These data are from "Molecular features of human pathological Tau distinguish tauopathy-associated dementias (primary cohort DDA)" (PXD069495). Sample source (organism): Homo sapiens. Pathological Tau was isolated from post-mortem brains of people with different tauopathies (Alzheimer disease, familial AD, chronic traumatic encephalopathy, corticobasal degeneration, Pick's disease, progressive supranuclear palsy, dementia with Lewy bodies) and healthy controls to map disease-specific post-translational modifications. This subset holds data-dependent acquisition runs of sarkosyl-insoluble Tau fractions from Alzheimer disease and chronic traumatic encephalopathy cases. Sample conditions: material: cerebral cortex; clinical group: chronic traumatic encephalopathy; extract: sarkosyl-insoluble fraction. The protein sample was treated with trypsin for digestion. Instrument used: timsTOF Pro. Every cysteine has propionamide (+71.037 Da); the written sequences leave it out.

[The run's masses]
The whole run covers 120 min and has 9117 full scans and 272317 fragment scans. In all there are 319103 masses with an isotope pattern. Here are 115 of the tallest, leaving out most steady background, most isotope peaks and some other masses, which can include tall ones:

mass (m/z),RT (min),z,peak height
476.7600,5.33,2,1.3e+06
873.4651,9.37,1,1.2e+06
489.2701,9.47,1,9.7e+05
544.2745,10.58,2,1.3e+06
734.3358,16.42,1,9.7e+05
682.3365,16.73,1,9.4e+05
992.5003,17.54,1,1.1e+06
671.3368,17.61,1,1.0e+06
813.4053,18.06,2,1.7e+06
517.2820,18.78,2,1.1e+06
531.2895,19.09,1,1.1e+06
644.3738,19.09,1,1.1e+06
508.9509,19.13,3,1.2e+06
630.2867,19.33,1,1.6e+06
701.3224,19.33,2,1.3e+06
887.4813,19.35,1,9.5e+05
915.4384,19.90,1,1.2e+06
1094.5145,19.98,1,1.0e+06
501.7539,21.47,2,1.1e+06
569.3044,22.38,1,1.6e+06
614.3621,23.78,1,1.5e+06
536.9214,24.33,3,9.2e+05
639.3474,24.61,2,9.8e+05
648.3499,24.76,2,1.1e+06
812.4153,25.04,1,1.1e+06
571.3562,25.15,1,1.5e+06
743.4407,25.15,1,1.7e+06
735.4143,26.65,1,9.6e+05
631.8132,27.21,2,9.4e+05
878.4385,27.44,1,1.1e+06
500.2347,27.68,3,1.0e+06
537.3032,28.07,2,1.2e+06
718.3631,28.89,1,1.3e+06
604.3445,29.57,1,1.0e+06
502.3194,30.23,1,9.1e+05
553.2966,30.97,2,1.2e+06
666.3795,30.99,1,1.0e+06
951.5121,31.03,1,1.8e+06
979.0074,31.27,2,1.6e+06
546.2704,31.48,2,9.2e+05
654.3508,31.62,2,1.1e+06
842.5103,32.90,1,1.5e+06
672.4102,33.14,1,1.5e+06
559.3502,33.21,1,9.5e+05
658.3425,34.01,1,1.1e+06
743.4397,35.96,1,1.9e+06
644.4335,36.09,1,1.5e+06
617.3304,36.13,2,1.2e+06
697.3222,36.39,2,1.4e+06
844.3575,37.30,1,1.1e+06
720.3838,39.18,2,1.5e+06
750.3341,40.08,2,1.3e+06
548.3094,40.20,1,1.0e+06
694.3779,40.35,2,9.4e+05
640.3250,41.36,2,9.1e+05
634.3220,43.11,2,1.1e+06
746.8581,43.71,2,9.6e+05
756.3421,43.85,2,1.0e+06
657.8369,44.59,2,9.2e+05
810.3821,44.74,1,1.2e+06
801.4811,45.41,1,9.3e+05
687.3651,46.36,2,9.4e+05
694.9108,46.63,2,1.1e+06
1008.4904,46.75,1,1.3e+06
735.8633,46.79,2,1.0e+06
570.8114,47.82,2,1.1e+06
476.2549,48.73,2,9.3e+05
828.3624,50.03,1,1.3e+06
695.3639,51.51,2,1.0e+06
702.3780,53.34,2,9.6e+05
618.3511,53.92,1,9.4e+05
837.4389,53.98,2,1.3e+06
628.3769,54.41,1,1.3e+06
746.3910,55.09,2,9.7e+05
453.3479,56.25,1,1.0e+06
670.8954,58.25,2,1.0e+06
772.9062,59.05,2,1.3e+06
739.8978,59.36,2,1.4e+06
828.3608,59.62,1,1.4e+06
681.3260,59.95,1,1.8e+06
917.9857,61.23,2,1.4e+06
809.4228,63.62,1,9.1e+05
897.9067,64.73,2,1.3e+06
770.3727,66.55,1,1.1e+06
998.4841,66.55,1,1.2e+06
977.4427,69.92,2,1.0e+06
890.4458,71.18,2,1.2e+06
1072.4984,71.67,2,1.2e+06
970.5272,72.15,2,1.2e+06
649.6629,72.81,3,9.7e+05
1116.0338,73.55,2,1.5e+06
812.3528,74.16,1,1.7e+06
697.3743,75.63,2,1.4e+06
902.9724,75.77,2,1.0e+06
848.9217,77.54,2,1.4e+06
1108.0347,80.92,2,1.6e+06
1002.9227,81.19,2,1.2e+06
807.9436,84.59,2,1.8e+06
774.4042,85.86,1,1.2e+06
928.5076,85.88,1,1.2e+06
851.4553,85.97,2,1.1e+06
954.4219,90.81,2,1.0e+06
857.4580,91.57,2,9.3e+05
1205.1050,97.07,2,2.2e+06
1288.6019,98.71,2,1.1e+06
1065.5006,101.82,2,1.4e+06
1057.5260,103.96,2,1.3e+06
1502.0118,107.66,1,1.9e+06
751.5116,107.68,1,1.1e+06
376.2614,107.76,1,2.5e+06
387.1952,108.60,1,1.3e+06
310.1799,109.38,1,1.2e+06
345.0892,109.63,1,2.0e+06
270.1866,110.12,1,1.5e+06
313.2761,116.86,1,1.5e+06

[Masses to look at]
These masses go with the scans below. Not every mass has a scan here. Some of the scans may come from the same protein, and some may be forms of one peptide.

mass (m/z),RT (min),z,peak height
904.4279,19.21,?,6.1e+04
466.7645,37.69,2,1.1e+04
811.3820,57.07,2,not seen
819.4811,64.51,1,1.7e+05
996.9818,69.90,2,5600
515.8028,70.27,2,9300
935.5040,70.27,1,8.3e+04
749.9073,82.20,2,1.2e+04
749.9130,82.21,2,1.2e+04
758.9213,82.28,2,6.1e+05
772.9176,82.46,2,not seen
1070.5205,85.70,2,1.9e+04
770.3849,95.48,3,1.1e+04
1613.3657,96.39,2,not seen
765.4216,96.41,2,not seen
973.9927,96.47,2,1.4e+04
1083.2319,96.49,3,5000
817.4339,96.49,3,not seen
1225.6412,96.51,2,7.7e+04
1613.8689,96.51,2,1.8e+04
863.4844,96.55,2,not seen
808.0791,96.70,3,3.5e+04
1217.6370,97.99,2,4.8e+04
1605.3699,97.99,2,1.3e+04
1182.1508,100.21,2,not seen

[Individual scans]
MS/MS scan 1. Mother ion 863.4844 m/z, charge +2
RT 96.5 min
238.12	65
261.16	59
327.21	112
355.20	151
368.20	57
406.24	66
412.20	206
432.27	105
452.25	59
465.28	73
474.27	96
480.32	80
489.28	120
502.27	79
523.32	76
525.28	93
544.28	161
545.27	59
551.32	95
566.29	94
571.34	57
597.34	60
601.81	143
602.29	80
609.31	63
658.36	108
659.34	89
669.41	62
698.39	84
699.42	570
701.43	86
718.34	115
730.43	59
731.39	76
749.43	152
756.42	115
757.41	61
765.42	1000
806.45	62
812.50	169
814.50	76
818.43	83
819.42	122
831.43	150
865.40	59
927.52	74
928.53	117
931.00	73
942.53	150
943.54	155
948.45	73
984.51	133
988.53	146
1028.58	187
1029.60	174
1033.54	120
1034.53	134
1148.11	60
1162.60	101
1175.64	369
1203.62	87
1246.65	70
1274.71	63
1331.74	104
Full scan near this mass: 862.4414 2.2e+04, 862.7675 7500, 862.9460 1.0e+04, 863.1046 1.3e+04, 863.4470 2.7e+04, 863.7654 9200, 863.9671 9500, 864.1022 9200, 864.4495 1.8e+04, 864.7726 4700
Top hit: PVPTGVFTDIPISNIR 99%
Annotation:
y4	489.28
y6	699.42
y7	812.50
y8	927.52
y9	1028.58
y10	1175.64
y11	1274.71
y12	1331.74
y14++	765.42
b5	452.25
b6	551.32
b7	698.39
y14-H2O++	756.42
y15-NH3++	806.45
a6	523.32
internal-VPTG	355.20
internal-PTGVF	502.27

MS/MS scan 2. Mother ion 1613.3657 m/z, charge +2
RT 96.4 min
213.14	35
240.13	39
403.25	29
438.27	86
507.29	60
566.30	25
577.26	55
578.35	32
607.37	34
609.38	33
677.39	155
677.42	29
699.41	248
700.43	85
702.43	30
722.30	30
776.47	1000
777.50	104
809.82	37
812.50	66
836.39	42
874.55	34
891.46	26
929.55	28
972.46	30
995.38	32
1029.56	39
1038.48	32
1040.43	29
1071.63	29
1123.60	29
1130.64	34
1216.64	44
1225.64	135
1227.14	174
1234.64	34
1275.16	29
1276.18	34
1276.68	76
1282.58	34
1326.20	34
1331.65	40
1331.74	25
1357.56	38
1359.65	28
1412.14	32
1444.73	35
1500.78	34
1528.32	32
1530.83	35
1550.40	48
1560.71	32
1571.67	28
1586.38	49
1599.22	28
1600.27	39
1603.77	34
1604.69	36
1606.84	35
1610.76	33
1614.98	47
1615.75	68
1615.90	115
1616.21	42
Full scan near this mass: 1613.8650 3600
Compared with scan 1, this peptide measures about 1499.76 Da heavier. Shared peaks include that scan's y6, y7 and y12.
Top hit: VAPAPAAVVPPTGPGM(ox)APVPTGVFTDIPISNIR 90%
Annotation:
y6	699.41
y7	812.50
y12	1331.74
y24++	1225.64
y25++	1275.16
y31++	1528.32
b6	507.29
b8	677.39
b9	776.47
b12	1071.63
b17	1500.78
y24-H2O++	1216.64
internal-APA	240.13

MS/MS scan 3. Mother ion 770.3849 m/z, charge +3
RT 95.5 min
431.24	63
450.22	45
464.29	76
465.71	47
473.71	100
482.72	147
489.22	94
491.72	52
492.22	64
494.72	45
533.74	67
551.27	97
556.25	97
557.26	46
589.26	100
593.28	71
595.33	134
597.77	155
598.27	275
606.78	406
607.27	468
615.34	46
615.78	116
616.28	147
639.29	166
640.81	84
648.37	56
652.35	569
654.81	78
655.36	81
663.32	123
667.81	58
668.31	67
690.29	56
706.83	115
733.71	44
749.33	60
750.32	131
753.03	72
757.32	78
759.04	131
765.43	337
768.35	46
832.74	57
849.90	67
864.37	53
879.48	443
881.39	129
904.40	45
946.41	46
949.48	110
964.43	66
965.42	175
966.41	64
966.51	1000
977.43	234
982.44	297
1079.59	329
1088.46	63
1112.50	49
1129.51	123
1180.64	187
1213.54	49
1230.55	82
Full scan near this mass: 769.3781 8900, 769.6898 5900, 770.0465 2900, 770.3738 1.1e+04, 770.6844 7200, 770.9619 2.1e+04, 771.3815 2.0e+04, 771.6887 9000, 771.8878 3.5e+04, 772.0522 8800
Top hit: QPHEFQGGTFTISNLGMFGIK 99%
Annotation:
y4	464.29
y5	595.33
y6	652.35
y7	765.43
y8	879.48
y9	966.51
y10	1079.59
y11	1180.64
b4	492.22
b5	639.29
b8	881.39
b9	982.44
b9++	491.72
b10	1129.51
b11	1230.55
b11++	615.78
y9-NH3	949.48
y12-H2O++	655.36
b6-H2O	749.33
b6-NH3	750.32
b8-NH3	864.37
b9-H2O	964.43
b9-NH3	965.42
b9-H2O++	482.72
b10-H2O++	556.25
b11-NH3	1213.54
b11-H2O++	606.78
b11-NH3++	607.27
b12-H2O++	663.32
b13-H2O++	706.83
b11++ M+1	616.28

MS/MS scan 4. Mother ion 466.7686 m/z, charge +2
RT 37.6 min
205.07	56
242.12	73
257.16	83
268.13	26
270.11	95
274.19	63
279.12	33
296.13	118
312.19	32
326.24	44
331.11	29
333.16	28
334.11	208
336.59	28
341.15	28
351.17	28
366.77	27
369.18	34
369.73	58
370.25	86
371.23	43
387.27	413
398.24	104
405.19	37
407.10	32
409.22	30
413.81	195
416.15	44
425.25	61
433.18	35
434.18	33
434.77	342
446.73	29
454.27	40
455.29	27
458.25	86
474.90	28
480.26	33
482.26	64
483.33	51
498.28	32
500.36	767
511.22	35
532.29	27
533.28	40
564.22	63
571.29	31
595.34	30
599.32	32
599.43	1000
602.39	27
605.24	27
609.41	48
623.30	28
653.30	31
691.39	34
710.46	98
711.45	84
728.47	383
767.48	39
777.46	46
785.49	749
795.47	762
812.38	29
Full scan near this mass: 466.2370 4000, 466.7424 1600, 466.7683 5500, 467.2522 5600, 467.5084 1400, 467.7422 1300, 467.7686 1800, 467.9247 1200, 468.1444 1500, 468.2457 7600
Top hit: M(ox)GEVLLVR 99%
Annotation:
y2	274.19
y3	387.27
y4	500.36
y5	599.43
y6	728.47
y7	785.49
b2	205.07
b3	334.11
b4	433.18
y2-NH3	257.16
y3-NH3	370.25
y4-NH3	483.33
y6-H2O	710.46
y6-NH3	711.45
y7-H2O	767.48
b3-CH4SO	270.11
b5-CH4SO	482.26
b6-CH4SO	595.34
precursor-CH4SO++	434.77
precursor-NH3++	458.25
internal-EVLL	455.29

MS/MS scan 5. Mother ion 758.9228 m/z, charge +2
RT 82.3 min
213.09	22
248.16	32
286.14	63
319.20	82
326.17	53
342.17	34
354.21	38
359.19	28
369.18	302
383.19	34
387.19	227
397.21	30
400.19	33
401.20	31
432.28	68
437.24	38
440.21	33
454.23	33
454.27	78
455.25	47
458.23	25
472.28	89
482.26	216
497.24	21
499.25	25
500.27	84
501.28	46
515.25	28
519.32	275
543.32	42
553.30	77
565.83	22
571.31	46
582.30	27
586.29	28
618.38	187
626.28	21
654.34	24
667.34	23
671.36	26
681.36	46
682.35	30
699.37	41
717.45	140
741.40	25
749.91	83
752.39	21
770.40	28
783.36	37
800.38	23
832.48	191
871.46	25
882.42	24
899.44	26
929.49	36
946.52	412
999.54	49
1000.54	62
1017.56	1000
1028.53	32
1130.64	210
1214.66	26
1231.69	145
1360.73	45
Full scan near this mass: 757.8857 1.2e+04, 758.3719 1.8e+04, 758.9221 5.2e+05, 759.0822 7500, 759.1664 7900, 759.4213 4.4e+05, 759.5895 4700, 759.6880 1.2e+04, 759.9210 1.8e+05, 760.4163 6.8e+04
Top hit: GVETIANDVVSLATK 99%
Annotation:
y2	248.16
y3	319.20
y4	432.28
y5	519.32
y6	618.38
y7	717.45
y8	832.48
y9	946.52
y10	1017.56
y11	1130.64
y11++	565.83
y12	1231.69
y13	1360.73
b3	286.14
b4	387.19
b5	500.27
b6	571.31
b8	800.38
b9	899.44
y9-NH3	929.49
y10-H2O	999.54
y10-NH3	1000.54
y12-NH3	1214.66
b4-H2O	369.18
b5-H2O	482.26
b6-H2O	553.30
b7-H2O	667.34
b8-NH3	783.36
b9-NH3	882.42
a4	359.19
a5	472.28
a6	543.32
a9	871.46
precursor-H2O++	749.91

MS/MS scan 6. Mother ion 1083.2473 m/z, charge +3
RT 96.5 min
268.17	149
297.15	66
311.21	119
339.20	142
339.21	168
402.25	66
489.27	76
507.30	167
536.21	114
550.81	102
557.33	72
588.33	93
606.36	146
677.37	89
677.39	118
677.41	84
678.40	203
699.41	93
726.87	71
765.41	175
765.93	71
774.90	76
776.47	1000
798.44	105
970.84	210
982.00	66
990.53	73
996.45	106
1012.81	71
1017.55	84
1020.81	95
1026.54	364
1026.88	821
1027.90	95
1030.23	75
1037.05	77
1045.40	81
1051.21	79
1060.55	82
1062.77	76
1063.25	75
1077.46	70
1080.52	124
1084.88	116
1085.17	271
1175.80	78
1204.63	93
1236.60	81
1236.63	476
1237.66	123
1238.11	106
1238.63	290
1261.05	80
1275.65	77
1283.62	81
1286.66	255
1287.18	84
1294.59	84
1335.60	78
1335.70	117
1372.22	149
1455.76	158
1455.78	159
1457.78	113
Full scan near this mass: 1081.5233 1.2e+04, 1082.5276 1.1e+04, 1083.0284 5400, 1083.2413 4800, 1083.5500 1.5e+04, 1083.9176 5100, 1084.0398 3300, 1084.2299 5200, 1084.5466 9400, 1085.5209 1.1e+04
Top hit: VAPAPAAVVPPTGP(ox)GMAPVPTGVFTDIPISNIR plus a sodium ion in place of a proton (+21.982 Da), site not determined 20%; VAPAPAAVVPPTGPGM(ox)APVPTGVFTDIPISNIR and a sodium ion in place of a proton (+21.982 Da), position not fixed by the fragments 15%
These differ only in where the modification sits.
Annotation (top candidate):
y3	402.25
y4	489.27
y6	699.41
y12++	677.37
y20++	1060.55
y24++	1236.63
y26++	1335.70
y31+++	1026.54
b4	339.20
b6	507.30
b8	677.39
b9	776.47
a4	311.21
y31+++ M+1	1026.88

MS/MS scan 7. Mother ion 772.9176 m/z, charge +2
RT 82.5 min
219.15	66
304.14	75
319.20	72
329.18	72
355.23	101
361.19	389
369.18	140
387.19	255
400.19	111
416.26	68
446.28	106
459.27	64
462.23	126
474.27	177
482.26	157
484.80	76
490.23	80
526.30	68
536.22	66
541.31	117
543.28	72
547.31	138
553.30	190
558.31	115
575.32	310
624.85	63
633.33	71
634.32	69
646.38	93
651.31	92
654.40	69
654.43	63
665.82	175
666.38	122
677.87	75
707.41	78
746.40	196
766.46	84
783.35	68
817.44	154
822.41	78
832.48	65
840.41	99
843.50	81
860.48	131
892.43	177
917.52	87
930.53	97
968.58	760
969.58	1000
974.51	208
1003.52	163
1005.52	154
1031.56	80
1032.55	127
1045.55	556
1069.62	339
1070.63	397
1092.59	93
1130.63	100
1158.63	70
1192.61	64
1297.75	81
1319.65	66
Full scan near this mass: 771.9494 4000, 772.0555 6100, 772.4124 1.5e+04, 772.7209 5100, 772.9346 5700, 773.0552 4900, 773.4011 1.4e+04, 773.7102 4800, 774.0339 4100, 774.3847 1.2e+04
Compared with scan 5, the neutral mass is about 27.99 Da heavier. Shared peaks include that scan's b4 and y3. Shifted by that mass: scan 5's y5 to 547.31, y6 to 646.38, y8 to 860.48, y9 to 974.51, y10 to 1045.55.
Top hit: GVETIANDVVS(fo)LATK 65%; GVETIANDVVSLAT(fo)K 20%
These differ only in where the modification sits.
Annotation (top candidate):
y3	319.20
y5	547.31
y6	646.38
y8	860.48
y9	974.51
y10	1045.55
y11	1158.63
b4	387.19
b4-H2O	369.18
b5-H2O	482.26
b6-H2O	553.30
b8-NH3	783.35

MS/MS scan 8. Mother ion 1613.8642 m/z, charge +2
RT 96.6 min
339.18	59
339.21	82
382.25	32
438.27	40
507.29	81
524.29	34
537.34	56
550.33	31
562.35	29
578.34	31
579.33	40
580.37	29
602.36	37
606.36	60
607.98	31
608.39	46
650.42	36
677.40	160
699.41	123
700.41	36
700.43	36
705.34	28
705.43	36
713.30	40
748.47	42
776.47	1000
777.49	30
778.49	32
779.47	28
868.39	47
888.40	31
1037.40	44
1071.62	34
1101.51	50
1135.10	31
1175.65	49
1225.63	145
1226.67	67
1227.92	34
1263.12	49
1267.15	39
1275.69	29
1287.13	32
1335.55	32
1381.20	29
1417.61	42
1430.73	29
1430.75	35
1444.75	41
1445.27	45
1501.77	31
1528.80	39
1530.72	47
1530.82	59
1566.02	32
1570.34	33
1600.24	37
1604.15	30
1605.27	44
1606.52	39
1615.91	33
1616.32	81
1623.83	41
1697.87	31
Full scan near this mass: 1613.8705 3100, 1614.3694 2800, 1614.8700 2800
Top hit: no confident match

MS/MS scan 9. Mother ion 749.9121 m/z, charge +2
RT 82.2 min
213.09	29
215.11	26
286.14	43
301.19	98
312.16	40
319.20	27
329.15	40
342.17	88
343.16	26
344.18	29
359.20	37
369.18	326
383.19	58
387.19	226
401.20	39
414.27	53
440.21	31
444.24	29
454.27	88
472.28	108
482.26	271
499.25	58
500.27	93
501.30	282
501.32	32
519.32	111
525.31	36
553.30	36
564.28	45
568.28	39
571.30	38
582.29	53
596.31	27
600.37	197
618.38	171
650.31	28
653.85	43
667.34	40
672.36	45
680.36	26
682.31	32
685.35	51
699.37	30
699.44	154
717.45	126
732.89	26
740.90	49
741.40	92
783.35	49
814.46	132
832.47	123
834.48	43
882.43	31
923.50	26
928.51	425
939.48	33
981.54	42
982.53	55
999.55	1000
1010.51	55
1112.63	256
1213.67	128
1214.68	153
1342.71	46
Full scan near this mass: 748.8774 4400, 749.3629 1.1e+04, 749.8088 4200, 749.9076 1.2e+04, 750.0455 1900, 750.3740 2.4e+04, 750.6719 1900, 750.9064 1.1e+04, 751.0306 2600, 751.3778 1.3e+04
Top hit: unassigned

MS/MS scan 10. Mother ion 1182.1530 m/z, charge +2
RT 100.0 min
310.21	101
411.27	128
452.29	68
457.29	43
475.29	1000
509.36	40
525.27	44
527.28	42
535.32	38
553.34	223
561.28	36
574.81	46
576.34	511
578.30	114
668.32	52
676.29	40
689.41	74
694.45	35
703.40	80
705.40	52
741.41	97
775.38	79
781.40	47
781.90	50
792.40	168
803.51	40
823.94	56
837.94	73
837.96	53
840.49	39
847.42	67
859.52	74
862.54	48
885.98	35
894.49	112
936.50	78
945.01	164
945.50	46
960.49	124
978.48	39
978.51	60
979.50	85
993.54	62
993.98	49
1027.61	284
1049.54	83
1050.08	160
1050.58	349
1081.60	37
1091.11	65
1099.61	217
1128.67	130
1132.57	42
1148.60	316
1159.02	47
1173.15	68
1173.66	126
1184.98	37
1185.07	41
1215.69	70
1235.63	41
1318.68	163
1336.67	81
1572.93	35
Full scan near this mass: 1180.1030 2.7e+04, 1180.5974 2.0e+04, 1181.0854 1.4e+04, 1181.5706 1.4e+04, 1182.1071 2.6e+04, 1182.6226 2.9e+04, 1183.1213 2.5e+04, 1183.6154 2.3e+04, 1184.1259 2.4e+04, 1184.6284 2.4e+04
Top hit: QNHVVDVSVAVSTPAGLITPIVF 99%
Annotation:
y4	475.29
y5	576.34
y6	689.41
y8	859.52
y10	1027.61
y11	1128.67
y12	1215.69
b5	578.30
b7	792.40
b9	978.51
b10	1049.54
b11	1148.60
b11++	574.81
b12	1235.63
b13	1336.67
b16++	781.40
b17++	837.94
b18++	894.49
b19++	945.01
b20++	993.54
b21++	1050.08
b22++	1099.61
b5-NH3	561.28
b6-NH3	676.29
b7-NH3	775.38
b9-H2O	960.49
b13-H2O	1318.68
b18-NH3++	885.98
b19-NH3++	936.50
b22-NH3++	1091.11
precursor-H2O++	1173.15
precursor-NH3++	1173.66
internal-PAGLI	452.29
internal-PAGLIT	553.34
b16++ M+1	781.90
b21++ M+1	1050.58

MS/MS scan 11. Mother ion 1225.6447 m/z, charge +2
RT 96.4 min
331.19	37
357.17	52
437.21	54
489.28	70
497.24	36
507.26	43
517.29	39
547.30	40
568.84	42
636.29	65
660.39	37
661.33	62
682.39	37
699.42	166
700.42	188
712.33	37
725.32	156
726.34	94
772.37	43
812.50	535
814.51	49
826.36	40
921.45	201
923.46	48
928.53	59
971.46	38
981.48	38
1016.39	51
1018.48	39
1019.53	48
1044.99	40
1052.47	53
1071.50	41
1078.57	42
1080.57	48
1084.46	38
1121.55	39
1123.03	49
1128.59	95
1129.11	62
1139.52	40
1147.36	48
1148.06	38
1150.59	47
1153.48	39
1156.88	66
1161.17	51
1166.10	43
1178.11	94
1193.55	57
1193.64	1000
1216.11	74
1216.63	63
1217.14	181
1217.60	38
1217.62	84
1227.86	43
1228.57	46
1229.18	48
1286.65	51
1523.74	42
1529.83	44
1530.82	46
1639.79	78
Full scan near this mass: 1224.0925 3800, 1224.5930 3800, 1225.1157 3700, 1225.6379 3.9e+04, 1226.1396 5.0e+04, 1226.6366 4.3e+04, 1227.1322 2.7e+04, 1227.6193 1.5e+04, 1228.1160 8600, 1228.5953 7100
Relative to scan 1, this peptide measures about 724.32 Da heavier. Recurring here: that scan's y4, y6 and y7.
Top hit: PPTGPGM(ox)APVPTGVFTDIPISNIR 55%; PPTGP(ox)GMAPVPTGVFTDIPISNIR 30%
These differ only in where the modification sits.
Annotation (top candidate):
y4	489.28
y6	699.42
y7	812.50
y14	1529.83
y22++	1128.59
b6	507.26
b8	725.32
b10	921.45
b11	1018.48
b16	1523.74
y6-NH3	682.39
b7-H2O	636.29
b8-CH4SO	661.33
precursor-CH4SO++	1193.64
precursor-H2O++	1216.63
precursor-NH3++	1217.14

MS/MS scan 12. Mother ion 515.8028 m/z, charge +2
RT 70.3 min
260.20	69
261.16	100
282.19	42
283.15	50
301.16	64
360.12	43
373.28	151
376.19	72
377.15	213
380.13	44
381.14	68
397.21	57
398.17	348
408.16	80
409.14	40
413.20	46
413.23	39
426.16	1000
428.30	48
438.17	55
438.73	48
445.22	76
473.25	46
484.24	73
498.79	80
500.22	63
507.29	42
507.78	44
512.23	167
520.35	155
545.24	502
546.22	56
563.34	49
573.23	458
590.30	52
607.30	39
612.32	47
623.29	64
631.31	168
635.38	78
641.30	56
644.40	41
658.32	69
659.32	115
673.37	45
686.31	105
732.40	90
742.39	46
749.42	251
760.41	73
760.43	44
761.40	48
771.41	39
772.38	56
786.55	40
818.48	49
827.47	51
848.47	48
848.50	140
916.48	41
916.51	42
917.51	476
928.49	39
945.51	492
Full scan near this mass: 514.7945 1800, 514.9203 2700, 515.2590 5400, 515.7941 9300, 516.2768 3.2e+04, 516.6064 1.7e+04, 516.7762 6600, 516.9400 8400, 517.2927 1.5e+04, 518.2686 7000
Top hit: IS(-h2o)VNDFIIK 90%
Annotation:
y2	260.20
y3	373.28
y4	520.35
y5	635.38
y6	749.42
y7	848.50
y8	917.51
b3	282.19
b6	658.32
b7	771.41
y6-NH3	732.40
b6-NH3	641.30
precursor-NH3++	507.29
internal-DFI	376.19
internal-NDF	377.15
internal-S(-h2o)VND	398.17

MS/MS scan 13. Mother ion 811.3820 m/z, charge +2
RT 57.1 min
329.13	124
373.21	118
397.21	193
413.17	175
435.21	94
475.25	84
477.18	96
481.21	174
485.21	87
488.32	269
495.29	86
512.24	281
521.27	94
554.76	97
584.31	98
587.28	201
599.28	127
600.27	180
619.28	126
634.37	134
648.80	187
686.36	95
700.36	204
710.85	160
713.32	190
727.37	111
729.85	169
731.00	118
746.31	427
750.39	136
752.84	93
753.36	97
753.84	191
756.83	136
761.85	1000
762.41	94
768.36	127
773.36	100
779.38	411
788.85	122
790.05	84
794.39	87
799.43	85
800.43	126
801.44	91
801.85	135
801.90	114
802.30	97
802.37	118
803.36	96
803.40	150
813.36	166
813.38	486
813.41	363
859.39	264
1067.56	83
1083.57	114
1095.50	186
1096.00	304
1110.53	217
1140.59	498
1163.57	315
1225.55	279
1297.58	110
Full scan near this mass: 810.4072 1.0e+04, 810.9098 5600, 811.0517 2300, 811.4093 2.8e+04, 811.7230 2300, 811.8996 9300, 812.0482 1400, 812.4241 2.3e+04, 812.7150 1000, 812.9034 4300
Top hit: VPEAN(deam)SSWM(ox)DTVIR 99%
Annotation:
y4	488.32
y6	750.39
y9	1110.53
y10	1225.55
y11++	648.80
y12++	713.32
y13++	761.85
b4	397.21
b5	512.24
b6	599.28
y13-CH4SO++	729.85
y13-H2O++	752.84
precursor-CH4SO++	779.38
precursor-H2O++	802.37
internal-PEAN(deam)	413.17

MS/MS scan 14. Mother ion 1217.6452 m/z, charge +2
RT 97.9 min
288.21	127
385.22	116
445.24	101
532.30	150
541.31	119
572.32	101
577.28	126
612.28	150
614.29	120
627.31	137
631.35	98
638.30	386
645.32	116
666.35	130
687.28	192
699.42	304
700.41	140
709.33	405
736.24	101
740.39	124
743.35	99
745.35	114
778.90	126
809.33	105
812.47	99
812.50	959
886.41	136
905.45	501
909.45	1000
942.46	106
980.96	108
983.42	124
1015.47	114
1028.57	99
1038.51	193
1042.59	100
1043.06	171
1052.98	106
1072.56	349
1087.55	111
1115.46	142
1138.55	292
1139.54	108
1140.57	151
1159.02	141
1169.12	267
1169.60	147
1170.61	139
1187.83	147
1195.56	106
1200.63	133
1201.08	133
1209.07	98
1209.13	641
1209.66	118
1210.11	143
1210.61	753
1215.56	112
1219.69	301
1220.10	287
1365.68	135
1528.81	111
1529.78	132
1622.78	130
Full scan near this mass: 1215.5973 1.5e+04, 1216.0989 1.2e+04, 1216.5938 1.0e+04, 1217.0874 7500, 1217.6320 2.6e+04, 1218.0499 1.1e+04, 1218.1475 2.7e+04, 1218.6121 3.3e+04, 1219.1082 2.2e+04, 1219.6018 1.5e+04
Against scan 1, the neutral mass is about 708.32 Da heavier. Shared peaks include that scan's y6, y7 and y9.
Top hit: PPTGPGMAPVPTGVFTDIPISNIR 90%
Annotation:
y2	288.21
y6	699.42
y7	812.50
y9	1028.57
y23++	1169.12
b7	638.30
b8	709.33
b10	905.45
b17	1622.78
y3-NH3	385.22
precursor-NH3++	1209.13

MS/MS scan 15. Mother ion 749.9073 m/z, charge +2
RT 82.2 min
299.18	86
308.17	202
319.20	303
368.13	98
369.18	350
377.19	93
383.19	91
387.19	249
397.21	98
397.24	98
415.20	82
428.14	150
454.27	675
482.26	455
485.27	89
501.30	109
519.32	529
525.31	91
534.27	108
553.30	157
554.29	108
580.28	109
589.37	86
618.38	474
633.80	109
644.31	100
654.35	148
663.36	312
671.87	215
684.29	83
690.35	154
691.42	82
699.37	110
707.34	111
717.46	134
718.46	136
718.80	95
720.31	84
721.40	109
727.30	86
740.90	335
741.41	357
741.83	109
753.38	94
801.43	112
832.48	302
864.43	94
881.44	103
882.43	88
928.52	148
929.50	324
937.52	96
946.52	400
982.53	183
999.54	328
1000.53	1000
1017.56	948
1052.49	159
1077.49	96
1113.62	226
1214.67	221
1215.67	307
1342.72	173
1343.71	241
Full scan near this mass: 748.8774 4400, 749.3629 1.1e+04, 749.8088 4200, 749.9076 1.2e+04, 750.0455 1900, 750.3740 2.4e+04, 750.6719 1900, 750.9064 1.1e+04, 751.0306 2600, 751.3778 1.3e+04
Top hit: GVET(-h2o)IANDVVSLATK 45%; GVE(-h2o)TIANDVVSLATK 40%
These differ only in where the modification sits.
Annotation (top candidate):
y3	319.20
y5	519.32
y6	618.38
y7	717.46
y8	832.48
y9	946.52
y10	1017.56
y13	1342.72
y13++	671.87
y14++	721.40
b4	369.18
b5	482.26
b6	553.30
b9	881.44
y5-H2O	501.30
y9-H2O	928.52
y9-NH3	929.50
y10-H2O	999.54
y10-NH3	1000.53
y11-NH3	1113.62
y13-NH3++	663.36
a5	454.27
a6	525.31
precursor-H2O++	740.90
precursor-NH3++	741.41
internal-ET(-h2o)IA	397.21

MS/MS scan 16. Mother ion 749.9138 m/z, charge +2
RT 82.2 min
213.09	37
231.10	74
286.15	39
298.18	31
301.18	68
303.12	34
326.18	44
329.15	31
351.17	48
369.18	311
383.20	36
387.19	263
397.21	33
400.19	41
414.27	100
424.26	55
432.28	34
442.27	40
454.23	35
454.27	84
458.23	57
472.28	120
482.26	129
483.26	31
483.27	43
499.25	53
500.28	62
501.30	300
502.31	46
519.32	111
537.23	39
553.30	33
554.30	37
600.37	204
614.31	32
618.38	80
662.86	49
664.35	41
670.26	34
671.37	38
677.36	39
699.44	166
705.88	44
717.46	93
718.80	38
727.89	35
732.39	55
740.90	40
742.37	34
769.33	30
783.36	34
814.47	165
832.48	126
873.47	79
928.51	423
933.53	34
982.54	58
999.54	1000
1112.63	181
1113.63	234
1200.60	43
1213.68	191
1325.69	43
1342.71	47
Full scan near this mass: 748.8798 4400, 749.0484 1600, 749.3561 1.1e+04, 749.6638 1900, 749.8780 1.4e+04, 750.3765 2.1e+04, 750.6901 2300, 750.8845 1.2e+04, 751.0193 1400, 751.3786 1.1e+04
Top hit: no peptide assigned

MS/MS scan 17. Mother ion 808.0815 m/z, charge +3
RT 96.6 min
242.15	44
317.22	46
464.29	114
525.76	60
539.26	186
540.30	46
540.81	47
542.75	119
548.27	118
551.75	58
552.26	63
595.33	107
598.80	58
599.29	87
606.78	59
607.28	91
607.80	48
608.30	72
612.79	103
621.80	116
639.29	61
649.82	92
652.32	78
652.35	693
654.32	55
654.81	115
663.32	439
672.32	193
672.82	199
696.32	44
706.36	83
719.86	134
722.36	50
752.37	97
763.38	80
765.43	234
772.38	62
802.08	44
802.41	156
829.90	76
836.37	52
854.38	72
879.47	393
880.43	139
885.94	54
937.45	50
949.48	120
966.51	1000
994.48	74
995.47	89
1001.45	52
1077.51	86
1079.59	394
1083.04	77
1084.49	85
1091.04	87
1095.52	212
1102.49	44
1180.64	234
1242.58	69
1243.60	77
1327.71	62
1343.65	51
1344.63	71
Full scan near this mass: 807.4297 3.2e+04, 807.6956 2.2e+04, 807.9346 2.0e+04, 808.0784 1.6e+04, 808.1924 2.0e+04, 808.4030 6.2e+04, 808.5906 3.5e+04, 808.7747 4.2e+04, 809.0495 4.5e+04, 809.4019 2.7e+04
Relative to scan 3, this peptide measures about 113.09 Da heavier. Shared peaks include that scan's y4, y5, y6, y7, y8, y9, y10 and y11. Moved by the same mass, divided by the ion's charge: scan 3's b5 to 752.37 (b6 here), b8 to 994.48 (b9 here), b9 to 1095.52 (b10 here), b9++ to 548.27 (b10++ here), b10 to 1242.58 (b11 here).
Top hit: LQPHEFQGGTFTISNLGMFGIK 99%
Annotation:
y3	317.22
y4	464.29
y5	595.33
y6	652.35
y7	765.43
y8	879.47
y9	966.51
y10	1079.59
y10++	540.30
y11	1180.64
y12	1327.71
y20++	1091.04
b2	242.15
b6	752.37
b7	880.43
b8	937.45
b9	994.48
b10	1095.52
b10++	548.27
b11	1242.58
b11++	621.80
b12	1343.65
b12++	672.32
b14++	772.38
b16++	885.94
y9-NH3	949.48
y13-NH3++	706.36
b10-H2O	1077.51
b10-H2O++	539.26
b11-H2O++	612.79
b12-H2O++	663.32
b13-H2O++	719.86
b14-H2O++	763.38
precursor-H2O+++	802.08
precursor-NH3+++	802.41
internal-PHEFQ	639.29
b12++ M+1	672.82
b9 M+1	995.47
b11 M+1	1243.60

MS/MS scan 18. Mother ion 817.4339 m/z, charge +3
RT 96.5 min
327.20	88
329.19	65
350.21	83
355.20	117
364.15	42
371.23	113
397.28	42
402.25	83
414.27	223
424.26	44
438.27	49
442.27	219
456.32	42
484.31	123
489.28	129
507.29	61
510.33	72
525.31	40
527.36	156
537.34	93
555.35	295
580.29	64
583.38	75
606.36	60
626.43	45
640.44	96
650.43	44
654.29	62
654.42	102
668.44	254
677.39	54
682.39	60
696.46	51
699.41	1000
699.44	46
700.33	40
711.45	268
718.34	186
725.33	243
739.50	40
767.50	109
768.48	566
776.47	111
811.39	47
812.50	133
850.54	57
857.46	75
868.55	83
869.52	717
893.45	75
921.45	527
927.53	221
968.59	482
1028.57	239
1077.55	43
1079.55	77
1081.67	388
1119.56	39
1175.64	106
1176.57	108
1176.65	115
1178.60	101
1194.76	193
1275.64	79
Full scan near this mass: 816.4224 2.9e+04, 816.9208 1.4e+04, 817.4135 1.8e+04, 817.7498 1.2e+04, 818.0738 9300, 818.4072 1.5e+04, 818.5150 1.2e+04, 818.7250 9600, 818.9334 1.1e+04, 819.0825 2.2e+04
Top hit: PPTGPGM(ox)APVPTGVFTDIPISNIR 45%; PPTGP(ox)GMAPVPTGVFTDIPISNIR 45%
These differ only in where the modification sits.
Annotation (top candidate):
y3	402.25
y4	489.28
y6	699.41
y6++	350.21
y7	812.50
y8	927.53
y9	1028.57
y10	1175.64
b7	654.29
b8	725.33
b10	921.45
b12	1119.56
b13	1176.57
b14	1275.64
y6-NH3	682.39
b10-CH4SO	857.46
a10	893.45
internal-VPTG	355.20
internal-FTD	364.15
internal-PISNI	525.31
y10 M+1	1176.65

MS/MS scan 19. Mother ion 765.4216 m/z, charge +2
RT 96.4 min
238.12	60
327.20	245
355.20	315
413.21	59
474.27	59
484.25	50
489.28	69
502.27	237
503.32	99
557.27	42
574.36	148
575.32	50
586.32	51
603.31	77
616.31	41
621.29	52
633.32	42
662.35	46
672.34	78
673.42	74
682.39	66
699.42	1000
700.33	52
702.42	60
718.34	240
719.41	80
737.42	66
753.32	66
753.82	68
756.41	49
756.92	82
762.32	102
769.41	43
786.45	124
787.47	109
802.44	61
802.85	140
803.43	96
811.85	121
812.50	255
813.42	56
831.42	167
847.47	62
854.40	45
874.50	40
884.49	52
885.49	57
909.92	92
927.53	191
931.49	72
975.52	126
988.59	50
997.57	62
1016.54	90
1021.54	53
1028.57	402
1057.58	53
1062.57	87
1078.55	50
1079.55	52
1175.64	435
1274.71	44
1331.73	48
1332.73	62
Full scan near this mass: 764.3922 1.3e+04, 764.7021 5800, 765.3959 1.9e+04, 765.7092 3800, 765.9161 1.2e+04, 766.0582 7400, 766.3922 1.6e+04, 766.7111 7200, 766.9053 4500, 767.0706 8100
Relative to scan 1, this peptide measures about 196.13 Da lighter. The peaks in common include that scan's y4, y6, y7, y8, y9, y10, y11 and y12. Moved by the same mass: that scan's b6 to 355.20 (b4 here), b7 to 502.27 (b5 here).
Top hit: PTGVFTDIPISNIR 99%
Annotation:
y4	489.28
y6	699.42
y7	812.50
y8	927.53
y9	1028.57
y10	1175.64
y11	1274.71
y12	1331.73
b4	355.20
b5	502.27
b6	603.31
b7	718.34
b8	831.42
y6-NH3	682.39
b3-H2O	238.12
b5-H2O	484.25
b7-H2O	700.33
b8-H2O	813.42
a4	327.20
a5	474.27
a6	575.32
a8	803.43
precursor-H2O++	756.41
precursor-NH3++	756.92
y12 M+1	1332.73

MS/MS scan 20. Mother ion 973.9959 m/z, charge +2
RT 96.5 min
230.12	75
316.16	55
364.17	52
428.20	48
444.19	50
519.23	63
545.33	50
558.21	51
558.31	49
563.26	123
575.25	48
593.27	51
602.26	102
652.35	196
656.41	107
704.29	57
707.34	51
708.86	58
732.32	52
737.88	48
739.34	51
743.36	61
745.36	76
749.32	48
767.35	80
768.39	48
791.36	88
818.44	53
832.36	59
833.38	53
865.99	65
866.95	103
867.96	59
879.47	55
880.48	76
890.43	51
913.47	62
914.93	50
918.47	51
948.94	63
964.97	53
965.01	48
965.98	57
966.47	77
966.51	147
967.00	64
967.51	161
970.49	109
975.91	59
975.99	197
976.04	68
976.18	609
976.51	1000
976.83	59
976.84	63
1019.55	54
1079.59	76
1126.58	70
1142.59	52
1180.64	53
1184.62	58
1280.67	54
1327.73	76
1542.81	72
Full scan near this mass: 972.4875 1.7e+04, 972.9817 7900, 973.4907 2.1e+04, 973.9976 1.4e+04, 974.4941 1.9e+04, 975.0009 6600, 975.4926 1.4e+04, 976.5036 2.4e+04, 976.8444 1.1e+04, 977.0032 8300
Against scan 3, this peptide measures about 362.16 Da lighter. Recurring here: that scan's y6, y8, y9, y10 and y11. Moved by the same mass: scan 3's b8 to 519.23 (b5 here), b10 to 767.35 (b7 here).
Top hit: EFQGGTFTISNLGMFGIK 90%
Annotation:
y6	652.35
y8	879.47
y9	966.51
y10	1079.59
y11	1180.64
y12	1327.73
y15	1542.81
b5	519.23
b7	767.35
b4-H2O	444.19
b6-H2O	602.26
b7-H2O	749.32
a7	739.34
precursor-H2O++	964.97
y9 M+1	967.51

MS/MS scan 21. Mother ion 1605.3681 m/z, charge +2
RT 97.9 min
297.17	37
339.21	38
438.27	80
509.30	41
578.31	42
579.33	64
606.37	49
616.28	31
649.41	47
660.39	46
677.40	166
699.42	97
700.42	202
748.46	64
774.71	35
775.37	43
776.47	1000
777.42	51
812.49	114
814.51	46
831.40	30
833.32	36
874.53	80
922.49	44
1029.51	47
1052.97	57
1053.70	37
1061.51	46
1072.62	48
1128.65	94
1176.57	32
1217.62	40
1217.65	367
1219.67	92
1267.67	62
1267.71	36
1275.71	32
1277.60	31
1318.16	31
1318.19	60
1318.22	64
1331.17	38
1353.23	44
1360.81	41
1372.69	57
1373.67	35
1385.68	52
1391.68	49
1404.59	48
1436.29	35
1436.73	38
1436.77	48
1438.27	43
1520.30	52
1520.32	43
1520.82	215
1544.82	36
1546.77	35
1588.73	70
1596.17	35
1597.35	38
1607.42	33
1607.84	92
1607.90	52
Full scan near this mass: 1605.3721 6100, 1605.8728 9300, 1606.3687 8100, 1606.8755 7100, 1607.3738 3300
Against scan 2, the neutral mass is about 16.00 Da lighter. Shared peaks include that scan's b8, b9, y6 and y7. Moved by the same mass, divided by the ion's charge: scan 2's y24++ to 1217.65, y31++ to 1520.32.
Top hit: VAPAPAAVVPPTGPGMAPVPTGVFTDIPISNIR 60%
Annotation:
y6	699.42
y7	812.49
y24++	1217.65
y29++	1436.29
y31++	1520.32
b4	339.21
b8	677.40
b9	776.47
b13	1128.65
a8	649.41

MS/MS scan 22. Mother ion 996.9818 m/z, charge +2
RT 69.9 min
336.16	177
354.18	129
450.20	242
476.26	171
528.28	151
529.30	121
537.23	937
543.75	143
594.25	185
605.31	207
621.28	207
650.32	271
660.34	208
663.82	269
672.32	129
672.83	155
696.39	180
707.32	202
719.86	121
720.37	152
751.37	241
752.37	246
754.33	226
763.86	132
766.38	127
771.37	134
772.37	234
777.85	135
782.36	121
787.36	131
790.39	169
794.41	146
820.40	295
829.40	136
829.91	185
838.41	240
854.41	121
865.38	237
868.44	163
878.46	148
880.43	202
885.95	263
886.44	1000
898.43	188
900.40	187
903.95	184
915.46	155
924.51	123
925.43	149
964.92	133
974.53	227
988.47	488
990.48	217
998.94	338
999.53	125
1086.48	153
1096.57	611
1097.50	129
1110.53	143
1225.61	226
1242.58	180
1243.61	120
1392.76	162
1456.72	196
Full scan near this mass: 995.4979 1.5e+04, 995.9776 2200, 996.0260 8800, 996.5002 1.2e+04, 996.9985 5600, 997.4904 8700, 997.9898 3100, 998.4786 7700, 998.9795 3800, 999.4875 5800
Against scan 17, this peptide measures about 429.27 Da lighter. Recurring here: scan 17's b6, b7, b11, b12++, b14++ and b16++. Shifted by that mass: that scan's y7 to 336.16 (y3 here), y8 to 450.20 (y4 here), y9 to 537.23 (y5 here), y10 to 650.32 (y6 here), y11 to 751.37 (y7 here).
Top hit: LQPHEFQGGTFTISNLGM(ox) 99%
Annotation:
y3	336.16
y4	450.20
y5	537.23
y6	650.32
y7	751.37
y8	898.43
b4	476.26
b5	605.31
b6	752.37
b7	880.43
b11	1242.58
b12++	672.32
b13	1456.72
b14++	772.37
b15++	829.40
b16++	885.95
b12-NH3++	663.82
b13-H2O++	719.86
b13-NH3++	720.37
b14-NH3++	763.86
b15-H2O++	820.40
precursor-NH3++	988.47
b12++ M+1	672.83
b15++ M+1	829.91

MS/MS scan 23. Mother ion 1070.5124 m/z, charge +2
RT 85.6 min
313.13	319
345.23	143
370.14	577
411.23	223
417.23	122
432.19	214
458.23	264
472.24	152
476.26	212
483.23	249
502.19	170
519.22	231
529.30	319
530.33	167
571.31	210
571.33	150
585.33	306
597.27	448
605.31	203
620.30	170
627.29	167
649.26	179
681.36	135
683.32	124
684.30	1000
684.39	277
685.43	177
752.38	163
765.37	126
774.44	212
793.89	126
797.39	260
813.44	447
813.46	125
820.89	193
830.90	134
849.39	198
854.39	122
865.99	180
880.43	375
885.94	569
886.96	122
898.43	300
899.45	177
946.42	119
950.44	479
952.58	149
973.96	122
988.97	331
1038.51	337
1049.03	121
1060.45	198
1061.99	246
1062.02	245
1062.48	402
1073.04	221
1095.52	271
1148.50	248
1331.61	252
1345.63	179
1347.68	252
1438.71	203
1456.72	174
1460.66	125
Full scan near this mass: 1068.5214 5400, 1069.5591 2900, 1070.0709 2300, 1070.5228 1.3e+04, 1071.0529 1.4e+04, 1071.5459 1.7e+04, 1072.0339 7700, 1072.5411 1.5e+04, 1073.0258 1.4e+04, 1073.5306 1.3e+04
Against scan 22, the neutral mass is about 147.06 Da heavier. Recurring here: that scan's b4, b5, b6, b7, b13 and b16++. Shifted by that mass: scan 22's y3 to 483.23 (y4 here), y4 to 597.27 (y5 here), y5 to 684.30 (y6 here), y6 to 797.39 (y7 here), y7 to 898.43 (y8 here).
Top hit: LQPHEFQGGTFTISNLGM(ox)F 99%
Annotation:
y3	370.14
y4	483.23
y5	597.27
y6	684.30
y7	797.39
y8	898.43
b4	476.26
b5	605.31
b6	752.38
b7	880.43
b10	1095.52
b13	1456.72
b16++	885.94
y6-CH4SO	620.30
b13-H2O	1438.71
b15-NH3++	820.89
precursor-CH4SO++	1038.51
precursor-NH3++	1061.99
internal-NLGM(ox)	432.19

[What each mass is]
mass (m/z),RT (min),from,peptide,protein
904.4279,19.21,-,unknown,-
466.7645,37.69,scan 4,M(ox)GEVLLVR,DLAT
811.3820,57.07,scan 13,VPEAN(deam)SSWM(ox)DTVIR,DLAT
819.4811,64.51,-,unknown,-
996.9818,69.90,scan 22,LQPHEFQGGTFTISNLGM(ox),DLAT
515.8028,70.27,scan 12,IS(-h2o)VNDFIIK,DLAT
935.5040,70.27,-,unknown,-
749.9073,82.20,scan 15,GVET(-h2o)IANDVVSLATK (only a guess),"DLAT, if the peptide is right"
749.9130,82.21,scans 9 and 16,unknown,-
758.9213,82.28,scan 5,GVETIANDVVSLATK,DLAT
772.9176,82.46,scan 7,GVETIANDVVS(fo)LATK (site uncertain),DLAT
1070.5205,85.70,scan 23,LQPHEFQGGTFTISNLGM(ox)F,DLAT
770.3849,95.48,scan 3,QPHEFQGGTFTISNLGMFGIK,DLAT
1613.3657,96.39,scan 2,VAPAPAAVVPPTGPGM(ox)APVPTGVFTDIPISNIR,DLAT
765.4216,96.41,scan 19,PTGVFTDIPISNIR,DLAT
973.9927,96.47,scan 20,EFQGGTFTISNLGMFGIK,DLAT
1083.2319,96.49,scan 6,VAPAPAAVVPPTGP(ox)GMAPVPTGVFTDIPISNIR with a sodium ion in place of a proton (+21.982 Da) (unlocalised) (only a guess),"DLAT, if the peptide is right"
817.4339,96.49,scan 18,PPTGPGM(ox)APVPTGVFTDIPISNIR (site uncertain),DLAT
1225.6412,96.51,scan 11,PPTGPGM(ox)APVPTGVFTDIPISNIR (site uncertain),DLAT
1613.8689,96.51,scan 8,unknown,-
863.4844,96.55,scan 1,PVPTGVFTDIPISNIR,DLAT
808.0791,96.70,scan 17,LQPHEFQGGTFTISNLGMFGIK,DLAT
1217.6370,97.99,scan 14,PPTGPGMAPVPTGVFTDIPISNIR,DLAT
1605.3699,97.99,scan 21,VAPAPAAVVPPTGPGMAPVPTGVFTDIPISNIR (uncertain),"DLAT, if the peptide is right"
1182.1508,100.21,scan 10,QNHVVDVSVAVSTPAGLITPIVF,DLAT

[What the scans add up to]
- Scans 1, 2, 3, 4, 5, 7, 10, 11, 12, 13, 14, 17, 18, 19, 20, 22 and 23: 14 peptides of Dihydrolipoyllysine-residue acetyltransferase component of pyruvate dehydrogenase complex, mitochondrial (DLAT, P10515). These scans cover residues 397-429, 454-461, 474-482, 491-527, 533-547 and 553-574 of its 647 residues. Scans 6, 15 and 21 may belong here too.